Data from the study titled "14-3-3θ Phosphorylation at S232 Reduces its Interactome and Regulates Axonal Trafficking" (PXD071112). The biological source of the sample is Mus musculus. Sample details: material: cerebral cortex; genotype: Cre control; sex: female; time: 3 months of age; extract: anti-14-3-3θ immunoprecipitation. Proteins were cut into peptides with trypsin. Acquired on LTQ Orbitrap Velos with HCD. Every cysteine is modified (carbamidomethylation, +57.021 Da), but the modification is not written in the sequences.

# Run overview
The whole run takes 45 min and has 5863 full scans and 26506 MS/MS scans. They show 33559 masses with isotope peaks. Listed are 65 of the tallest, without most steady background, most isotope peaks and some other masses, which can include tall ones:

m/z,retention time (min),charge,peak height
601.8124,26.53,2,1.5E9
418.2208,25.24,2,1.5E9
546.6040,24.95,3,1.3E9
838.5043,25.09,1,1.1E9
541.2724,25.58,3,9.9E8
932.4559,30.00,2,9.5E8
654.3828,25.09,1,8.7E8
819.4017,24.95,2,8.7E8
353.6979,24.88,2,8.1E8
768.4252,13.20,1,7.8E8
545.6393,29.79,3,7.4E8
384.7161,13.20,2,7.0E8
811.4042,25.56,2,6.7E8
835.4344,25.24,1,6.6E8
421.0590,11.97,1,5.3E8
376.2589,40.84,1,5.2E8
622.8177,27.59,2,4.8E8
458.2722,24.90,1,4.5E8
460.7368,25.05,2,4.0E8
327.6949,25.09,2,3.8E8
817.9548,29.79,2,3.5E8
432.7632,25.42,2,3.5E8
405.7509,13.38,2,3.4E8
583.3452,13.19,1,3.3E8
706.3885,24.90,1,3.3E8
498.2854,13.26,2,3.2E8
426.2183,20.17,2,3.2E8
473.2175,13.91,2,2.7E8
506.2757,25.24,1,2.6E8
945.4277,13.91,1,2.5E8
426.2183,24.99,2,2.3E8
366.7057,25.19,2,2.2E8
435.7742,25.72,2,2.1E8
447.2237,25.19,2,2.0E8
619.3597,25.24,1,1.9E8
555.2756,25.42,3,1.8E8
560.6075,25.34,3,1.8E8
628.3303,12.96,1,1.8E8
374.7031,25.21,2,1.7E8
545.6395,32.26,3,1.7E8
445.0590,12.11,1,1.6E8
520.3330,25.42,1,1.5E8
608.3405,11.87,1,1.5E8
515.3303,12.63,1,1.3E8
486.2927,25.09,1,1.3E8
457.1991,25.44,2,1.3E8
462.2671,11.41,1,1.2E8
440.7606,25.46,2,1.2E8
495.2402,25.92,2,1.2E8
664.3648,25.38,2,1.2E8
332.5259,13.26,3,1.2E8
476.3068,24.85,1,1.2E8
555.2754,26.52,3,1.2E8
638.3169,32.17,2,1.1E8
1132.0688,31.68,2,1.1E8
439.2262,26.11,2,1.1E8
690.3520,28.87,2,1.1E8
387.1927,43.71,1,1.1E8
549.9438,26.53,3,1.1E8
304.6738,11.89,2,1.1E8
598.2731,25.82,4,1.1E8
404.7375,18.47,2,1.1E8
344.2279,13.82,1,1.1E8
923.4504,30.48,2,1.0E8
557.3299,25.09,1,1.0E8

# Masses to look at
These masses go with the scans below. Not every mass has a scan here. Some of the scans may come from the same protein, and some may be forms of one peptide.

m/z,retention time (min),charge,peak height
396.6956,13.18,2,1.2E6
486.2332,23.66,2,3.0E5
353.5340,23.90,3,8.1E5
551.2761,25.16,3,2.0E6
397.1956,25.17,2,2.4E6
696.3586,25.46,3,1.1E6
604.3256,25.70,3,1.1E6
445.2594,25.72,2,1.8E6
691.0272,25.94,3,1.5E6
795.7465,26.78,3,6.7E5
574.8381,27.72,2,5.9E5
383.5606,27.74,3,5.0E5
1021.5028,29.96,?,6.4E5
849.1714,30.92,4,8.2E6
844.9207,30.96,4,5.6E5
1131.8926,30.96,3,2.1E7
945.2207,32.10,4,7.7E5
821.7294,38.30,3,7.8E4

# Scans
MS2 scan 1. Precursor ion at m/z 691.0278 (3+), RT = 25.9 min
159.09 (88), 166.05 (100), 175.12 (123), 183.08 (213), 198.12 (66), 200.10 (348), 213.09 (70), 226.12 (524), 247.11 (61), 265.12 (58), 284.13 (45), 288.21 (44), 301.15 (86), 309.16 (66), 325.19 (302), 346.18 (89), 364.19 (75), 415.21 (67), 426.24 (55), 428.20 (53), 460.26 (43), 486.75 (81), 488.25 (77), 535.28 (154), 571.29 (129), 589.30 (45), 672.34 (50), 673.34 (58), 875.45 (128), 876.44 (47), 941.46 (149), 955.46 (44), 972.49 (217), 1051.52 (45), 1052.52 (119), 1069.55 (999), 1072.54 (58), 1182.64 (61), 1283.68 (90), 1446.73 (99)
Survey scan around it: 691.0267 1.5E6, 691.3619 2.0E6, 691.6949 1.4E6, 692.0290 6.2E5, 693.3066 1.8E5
What it could be: {"AQTPQVYTIPPPREQMSK": 0.90}
Annotated peaks:
875.45 y7
972.49 y8
486.75 y8^2+
1069.55 y9
535.28 y9^2+
1182.64 y10
1283.68 y11
1446.73 y12
200.10 b2
301.15 b3
955.46 y8-NH3
1051.52 y9-H2O
1052.52 y9-NH3
183.08 b2-NH3
284.13 b3-NH3
198.12 int(PQ-CO)
226.12 int(PQ)
247.11 int(YT-H2O)
265.12 int(YT)
325.19 int(PQV)
346.18 int(VYT-H2O)
364.19 int(VYT)
426.24 int(TPQV)
488.25 int(PQVY)
589.30 int(PQVYT)

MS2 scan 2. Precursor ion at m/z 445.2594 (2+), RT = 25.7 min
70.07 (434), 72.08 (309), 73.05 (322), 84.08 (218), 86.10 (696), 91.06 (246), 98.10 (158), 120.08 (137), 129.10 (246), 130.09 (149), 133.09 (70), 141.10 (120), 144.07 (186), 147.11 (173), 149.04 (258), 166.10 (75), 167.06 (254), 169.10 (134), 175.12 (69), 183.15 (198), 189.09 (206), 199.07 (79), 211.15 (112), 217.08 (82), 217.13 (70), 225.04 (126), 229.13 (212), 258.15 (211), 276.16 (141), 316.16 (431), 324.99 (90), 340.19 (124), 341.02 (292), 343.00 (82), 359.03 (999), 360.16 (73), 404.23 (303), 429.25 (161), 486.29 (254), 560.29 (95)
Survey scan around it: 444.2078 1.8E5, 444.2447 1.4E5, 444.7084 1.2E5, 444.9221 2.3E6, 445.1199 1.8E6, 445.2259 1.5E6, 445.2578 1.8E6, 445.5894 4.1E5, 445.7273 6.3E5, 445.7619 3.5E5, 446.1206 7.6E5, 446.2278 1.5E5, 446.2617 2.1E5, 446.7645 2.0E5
What it could be: {"KQ(deam)RSLEK": 0.30}
Annotated peaks:
147.11 y1
276.16 y2
258.15 b2
129.10 y1-H2O
130.09 y1-NH3
84.08 imm K-NH3
86.10 imm L/I

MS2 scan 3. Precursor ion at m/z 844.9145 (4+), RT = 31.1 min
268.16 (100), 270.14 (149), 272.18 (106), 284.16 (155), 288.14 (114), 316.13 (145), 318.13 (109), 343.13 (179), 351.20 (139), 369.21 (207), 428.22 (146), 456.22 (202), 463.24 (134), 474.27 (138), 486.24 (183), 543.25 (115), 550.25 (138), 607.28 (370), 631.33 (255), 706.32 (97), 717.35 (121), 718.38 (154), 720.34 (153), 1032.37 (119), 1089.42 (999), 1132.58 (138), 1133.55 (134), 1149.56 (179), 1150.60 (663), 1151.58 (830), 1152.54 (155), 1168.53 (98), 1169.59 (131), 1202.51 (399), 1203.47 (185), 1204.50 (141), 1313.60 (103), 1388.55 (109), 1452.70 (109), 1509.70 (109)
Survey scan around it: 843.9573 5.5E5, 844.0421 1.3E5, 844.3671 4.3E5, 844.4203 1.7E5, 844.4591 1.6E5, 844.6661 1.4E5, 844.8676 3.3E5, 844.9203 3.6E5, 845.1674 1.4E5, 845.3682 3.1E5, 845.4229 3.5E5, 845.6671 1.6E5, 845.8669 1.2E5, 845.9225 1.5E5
What it could be: unassigned

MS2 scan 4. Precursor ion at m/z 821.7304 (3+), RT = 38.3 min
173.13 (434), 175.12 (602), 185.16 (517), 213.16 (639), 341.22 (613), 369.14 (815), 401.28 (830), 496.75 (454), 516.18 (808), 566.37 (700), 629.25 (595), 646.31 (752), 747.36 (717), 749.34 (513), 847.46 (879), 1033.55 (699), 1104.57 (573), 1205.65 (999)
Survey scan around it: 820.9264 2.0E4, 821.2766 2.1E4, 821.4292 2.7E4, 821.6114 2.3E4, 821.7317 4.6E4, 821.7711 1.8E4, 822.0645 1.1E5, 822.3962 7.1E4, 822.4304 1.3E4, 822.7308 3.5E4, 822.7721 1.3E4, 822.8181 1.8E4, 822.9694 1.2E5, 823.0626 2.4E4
What it could be: {"Q(-nh3)AADM(ox)ILLDDNFASIVTGVEEGR": 0.15, "QAADM(ox)ILLDDN(-nh3)FASIVTGVEEGR": 0.15}
Positional isomers that this scan does not fully resolve.
Annotated peaks, assuming the first:
175.12 y1
646.31 y6
747.36 y7
369.14 b4
516.18 b5
629.25 b6

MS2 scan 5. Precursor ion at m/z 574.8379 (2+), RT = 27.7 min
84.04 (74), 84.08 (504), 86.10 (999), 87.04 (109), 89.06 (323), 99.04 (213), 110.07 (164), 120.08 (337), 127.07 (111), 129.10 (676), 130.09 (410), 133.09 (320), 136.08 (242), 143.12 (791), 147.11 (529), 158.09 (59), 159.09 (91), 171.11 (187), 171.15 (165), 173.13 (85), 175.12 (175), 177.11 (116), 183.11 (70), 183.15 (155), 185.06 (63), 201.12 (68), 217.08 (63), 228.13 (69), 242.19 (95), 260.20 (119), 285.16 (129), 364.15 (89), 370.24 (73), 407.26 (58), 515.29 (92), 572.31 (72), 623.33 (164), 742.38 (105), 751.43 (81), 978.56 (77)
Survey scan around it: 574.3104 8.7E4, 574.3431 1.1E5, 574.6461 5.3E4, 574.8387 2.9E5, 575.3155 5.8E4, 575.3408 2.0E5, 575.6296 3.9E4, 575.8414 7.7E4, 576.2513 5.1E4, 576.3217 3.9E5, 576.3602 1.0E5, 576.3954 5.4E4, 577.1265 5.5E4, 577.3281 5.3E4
What it could be: {"GLGGLKSEFLK": 0.99}
Annotated peaks:
147.11 y1
260.20 y2
623.33 y5
751.43 y6
978.56 y9
171.11 b2
228.13 b3
285.16 b4
129.10 y1-H2O
130.09 y1-NH3
143.12 a2
217.08 int(SE)
84.04 imm E-H2O
84.08 imm K-NH3
86.10 imm L/I
120.08 imm F

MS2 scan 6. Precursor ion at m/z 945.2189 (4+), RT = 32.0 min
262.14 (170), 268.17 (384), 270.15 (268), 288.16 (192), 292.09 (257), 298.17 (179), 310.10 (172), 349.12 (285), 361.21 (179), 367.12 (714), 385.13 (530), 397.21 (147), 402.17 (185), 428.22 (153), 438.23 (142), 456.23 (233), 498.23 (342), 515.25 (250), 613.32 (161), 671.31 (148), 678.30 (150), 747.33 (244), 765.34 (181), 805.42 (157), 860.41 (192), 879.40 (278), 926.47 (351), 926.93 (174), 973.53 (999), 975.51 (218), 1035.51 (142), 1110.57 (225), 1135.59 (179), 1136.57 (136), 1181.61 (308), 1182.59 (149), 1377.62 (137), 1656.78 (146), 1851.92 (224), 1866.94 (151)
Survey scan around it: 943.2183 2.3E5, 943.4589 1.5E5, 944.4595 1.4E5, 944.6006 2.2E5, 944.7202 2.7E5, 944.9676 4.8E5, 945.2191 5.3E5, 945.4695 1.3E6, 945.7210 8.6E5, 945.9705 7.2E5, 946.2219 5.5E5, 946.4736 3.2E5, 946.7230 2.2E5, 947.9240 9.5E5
What it could be: {"(ac)-QSSGLYSLSSVVSVTSSSQPVTCNVAHPATNTKVDK": 0.35}
Annotated peaks:
262.14 y2
361.21 y3
973.53 y9
1110.57 y10
1181.61 y11
1851.92 y17
926.47 y17^2+
402.17 b4
515.25 b5
678.30 b6
765.34 b7
385.13 b4-NH3
498.23 b5-NH3
747.33 b7-H2O
860.41 b8-H2O
270.15 int(PAT)
288.16 int(SLS)
298.17 int(PVT)
613.32 int(PATNTK)

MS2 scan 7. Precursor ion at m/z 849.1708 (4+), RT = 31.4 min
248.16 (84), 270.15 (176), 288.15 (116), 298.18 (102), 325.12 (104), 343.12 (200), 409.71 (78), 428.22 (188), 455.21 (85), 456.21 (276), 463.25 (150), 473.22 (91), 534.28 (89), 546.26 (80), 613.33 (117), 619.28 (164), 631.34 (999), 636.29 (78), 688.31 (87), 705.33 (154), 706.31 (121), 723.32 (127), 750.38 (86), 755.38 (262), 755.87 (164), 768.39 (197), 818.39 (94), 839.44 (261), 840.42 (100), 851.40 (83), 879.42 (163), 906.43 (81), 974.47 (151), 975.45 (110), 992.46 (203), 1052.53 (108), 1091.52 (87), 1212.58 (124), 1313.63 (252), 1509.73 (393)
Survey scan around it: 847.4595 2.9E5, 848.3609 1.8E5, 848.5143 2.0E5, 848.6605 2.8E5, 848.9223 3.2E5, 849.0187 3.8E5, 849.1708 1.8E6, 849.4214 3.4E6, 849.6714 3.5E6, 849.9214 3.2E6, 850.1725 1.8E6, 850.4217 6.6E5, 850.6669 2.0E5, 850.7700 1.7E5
What it could be: {"QSSGLYSLSSVVSVTSSSQPVTCNVAHPATNTK": 0.90}
Annotated peaks:
248.16 y2
463.25 y4
534.28 y5
631.34 y6
768.39 y7
839.44 y8
1052.53 y10
1212.58 y11
1313.63 y12
1509.73 y14
755.38 y14^2+
906.43 y17^2+
974.47 y28^3+
636.29 b6
723.32 b7
613.33 y6-H2O
750.38 y7-H2O
343.12 b4-NH3
456.21 b5-NH3
619.28 b6-NH3
705.33 b7-H2O
706.31 b7-NH3
818.39 b8-H2O
992.46 b10-H2O
1091.52 b11-H2O
288.15 int(SLS)
298.18 int(PVT)

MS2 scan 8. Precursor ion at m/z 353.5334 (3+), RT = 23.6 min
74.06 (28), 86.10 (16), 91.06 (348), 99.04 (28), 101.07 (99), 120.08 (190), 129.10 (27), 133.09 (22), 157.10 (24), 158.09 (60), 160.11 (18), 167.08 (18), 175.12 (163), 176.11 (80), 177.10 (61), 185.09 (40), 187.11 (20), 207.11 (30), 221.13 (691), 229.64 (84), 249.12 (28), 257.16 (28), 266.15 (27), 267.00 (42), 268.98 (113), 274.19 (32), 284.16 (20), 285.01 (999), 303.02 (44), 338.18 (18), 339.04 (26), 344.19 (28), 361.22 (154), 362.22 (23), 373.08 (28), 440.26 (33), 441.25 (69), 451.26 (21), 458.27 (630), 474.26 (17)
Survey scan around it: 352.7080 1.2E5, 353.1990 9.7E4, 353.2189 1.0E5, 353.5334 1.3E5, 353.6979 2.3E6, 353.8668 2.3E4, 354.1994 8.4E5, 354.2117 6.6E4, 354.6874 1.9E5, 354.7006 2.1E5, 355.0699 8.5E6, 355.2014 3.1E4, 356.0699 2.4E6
What it could be: {"TRGREPSVR with an M+1 precursor": 0.95}
Annotated peaks:
175.12 y1
274.19 y2
361.22 y3
458.27 y4
229.64 y4^2+
158.09 b3^2+
257.16 y2-NH3
440.26 y4-H2O
441.25 y4-NH3
221.13 y4-NH3^2+
74.06 a1
157.10 int(PS-CO)
167.08 int(PS-H2O)
185.09 int(PS)
187.11 int(SV)
266.15 int(PSV-H2O)
284.16 int(PSV)

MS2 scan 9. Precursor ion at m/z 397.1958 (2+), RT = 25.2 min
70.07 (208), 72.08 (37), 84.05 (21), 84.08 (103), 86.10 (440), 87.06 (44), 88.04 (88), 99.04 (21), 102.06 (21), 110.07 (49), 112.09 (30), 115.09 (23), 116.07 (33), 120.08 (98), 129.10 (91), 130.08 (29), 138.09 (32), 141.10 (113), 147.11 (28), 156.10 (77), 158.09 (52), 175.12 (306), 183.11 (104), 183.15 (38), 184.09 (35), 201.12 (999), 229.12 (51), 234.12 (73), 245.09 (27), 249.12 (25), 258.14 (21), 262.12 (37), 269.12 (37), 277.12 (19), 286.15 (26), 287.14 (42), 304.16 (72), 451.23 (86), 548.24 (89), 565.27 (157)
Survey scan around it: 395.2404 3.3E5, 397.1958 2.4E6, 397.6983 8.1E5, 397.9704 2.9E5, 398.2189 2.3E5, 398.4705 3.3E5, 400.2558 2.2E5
What it could be: not identified

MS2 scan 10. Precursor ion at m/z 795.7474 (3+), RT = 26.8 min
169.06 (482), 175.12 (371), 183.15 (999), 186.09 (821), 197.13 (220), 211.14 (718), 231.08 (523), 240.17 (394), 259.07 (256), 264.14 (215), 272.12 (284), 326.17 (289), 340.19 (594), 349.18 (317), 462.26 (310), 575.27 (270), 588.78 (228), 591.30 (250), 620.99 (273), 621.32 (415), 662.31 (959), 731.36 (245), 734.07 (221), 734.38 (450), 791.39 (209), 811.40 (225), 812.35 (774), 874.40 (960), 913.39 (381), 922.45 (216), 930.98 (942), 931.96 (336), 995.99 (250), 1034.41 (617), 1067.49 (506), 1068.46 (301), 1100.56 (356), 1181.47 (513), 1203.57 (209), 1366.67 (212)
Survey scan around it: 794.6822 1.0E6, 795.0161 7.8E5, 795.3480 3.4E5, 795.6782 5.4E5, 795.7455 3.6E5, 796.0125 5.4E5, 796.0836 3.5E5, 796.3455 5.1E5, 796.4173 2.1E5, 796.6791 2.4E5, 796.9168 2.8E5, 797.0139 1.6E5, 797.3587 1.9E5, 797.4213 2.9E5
What it could be: {"GQPLEPK(me)VYTMGPPREELSSR": 0.30}
Annotated peaks:
175.12 y1
349.18 y3
462.26 y4
591.30 y5
811.40 y14^2+
930.98 y16^2+
1100.56 y19^2+
186.09 b2
922.45 y16-NH3^2+
169.06 b2-NH3
621.32 b11-NH3^2+
734.38 int(PK(me)VYTM)

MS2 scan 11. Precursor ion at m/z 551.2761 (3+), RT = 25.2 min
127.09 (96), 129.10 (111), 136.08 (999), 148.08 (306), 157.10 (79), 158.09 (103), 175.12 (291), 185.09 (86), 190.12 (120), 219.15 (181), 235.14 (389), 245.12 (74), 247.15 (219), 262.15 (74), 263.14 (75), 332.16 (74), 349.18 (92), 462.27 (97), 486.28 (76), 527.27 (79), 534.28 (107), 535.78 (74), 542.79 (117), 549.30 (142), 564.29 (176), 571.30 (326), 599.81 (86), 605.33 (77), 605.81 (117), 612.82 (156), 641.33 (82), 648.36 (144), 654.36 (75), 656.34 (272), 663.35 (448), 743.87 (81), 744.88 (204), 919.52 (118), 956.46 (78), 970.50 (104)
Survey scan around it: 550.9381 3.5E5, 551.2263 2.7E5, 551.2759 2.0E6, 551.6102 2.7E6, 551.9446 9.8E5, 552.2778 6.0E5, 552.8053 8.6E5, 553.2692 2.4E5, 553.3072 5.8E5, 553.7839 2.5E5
What it could be: {"VYTM(ox)GPPREE(me)LSSR": 0.75, "VYTM(ox)GPPRE(me)ELSSR": 0.10}
Positional isomers that this scan does not fully resolve.
Annotated peaks, assuming the first:
175.12 y1
262.15 y2
349.18 y3
462.27 y4
605.33 y5
542.79 y9^2+
571.30 y10^2+
263.14 b2
158.09 y1-NH3
332.16 y3-NH3
970.50 y8-NH3
534.28 y9-NH3^2+
235.14 a2
136.08 imm Y

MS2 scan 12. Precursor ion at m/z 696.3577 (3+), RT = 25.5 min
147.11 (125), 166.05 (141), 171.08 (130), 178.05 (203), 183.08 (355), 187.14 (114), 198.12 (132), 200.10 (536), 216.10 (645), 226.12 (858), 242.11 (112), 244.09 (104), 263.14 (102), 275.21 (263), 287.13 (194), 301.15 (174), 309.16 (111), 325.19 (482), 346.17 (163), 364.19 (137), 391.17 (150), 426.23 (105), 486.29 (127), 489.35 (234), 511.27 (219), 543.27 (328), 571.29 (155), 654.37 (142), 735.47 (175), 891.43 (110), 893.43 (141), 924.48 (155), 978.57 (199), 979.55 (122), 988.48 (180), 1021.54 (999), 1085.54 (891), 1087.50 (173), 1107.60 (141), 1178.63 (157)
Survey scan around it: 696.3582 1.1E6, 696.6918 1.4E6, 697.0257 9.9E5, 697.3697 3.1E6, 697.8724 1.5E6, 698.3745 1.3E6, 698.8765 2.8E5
What it could be: {"AQTPQVYTIPPPREQM(ox)SK": 0.35}
Annotated peaks:
147.11 y1
891.43 y7
988.48 y8
1085.54 y9
543.27 y9^2+
200.10 b2
301.15 b3
924.48 y8-CH4SO
1021.54 y9-CH4SO
511.27 y9-CH4SO^2+
183.08 b2-NH3
1178.63 b11-H2O
325.19 int(PQV)
346.17 int(VYT-H2O)
364.19 int(VYT)

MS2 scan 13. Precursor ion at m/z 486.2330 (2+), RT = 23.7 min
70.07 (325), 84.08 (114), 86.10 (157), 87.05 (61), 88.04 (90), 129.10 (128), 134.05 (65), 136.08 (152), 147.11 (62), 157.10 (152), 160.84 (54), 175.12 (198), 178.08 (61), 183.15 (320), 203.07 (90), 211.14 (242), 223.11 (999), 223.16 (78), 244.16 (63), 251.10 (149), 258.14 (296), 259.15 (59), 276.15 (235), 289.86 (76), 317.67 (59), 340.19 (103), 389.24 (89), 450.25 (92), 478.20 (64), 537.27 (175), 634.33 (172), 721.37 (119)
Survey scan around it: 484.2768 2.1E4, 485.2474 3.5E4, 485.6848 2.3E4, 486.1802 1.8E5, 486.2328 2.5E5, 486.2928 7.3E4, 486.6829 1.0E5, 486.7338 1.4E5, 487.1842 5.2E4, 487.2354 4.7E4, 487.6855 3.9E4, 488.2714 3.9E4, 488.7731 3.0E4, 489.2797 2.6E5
What it could be: {"SYSPSFQR": 0.98}
Annotated peaks:
175.12 y1
450.25 y3
537.27 y4
634.33 y5
317.67 y5^2+
721.37 y6
251.10 b2
223.11 a2
70.07 imm P
136.08 imm Y

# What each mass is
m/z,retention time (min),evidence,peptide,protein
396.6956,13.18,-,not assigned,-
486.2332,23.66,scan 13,SYSPSFQR,Arhgap23
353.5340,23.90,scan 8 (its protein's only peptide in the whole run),TRGREPSVR with an M+1 precursor,Znf385a (rests on one peptide)
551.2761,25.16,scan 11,VYTM(ox)GPPREE(me)LSSR (site uncertain),-
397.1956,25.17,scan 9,not assigned,-
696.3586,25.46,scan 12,AQTPQVYTIPPPREQM(ox)SK (only a guess),"Ig gamma-3 chain C region (P03987), if the peptide is right"
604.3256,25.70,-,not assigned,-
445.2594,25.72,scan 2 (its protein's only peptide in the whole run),KQ(deam)RSLEK (only a guess),"Cacna1b (or a close relative), if the peptide is right (rests on one peptide)"
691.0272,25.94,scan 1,AQTPQVYTIPPPREQMSK,Ig gamma-3 chain C region (P03987)
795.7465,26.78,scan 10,GQPLEPK(me)VYTMGPPREELSSR (only a guess),-
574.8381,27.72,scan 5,GLGGLKSEFLK,Arhgap23
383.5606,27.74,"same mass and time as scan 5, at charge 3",GLGGLKSEFLK,Arhgap23
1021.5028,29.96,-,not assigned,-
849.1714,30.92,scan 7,QSSGLYSLSSVVSVTSSSQPVTCNVAHPATNTK,-
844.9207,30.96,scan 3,not assigned,-
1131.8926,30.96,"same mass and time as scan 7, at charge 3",QSSGLYSLSSVVSVTSSSQPVTCNVAHPATNTK,-
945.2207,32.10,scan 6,(ac)-QSSGLYSLSSVVSVTSSSQPVTCNVAHPATNTKVDK (only a guess),-
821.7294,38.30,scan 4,Q(-nh3)AADM(ox)ILLDDNFASIVTGVEEGR (only a guess),"Atp1a3 (or a close relative), if the peptide is right"

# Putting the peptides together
- Scans 5 and 13: 2 peptides of Rho GTPase-activating protein 23 (Arhgap23, Q69ZH9). These scans cover residues 419-426 and 845-855 of its 1483 residues.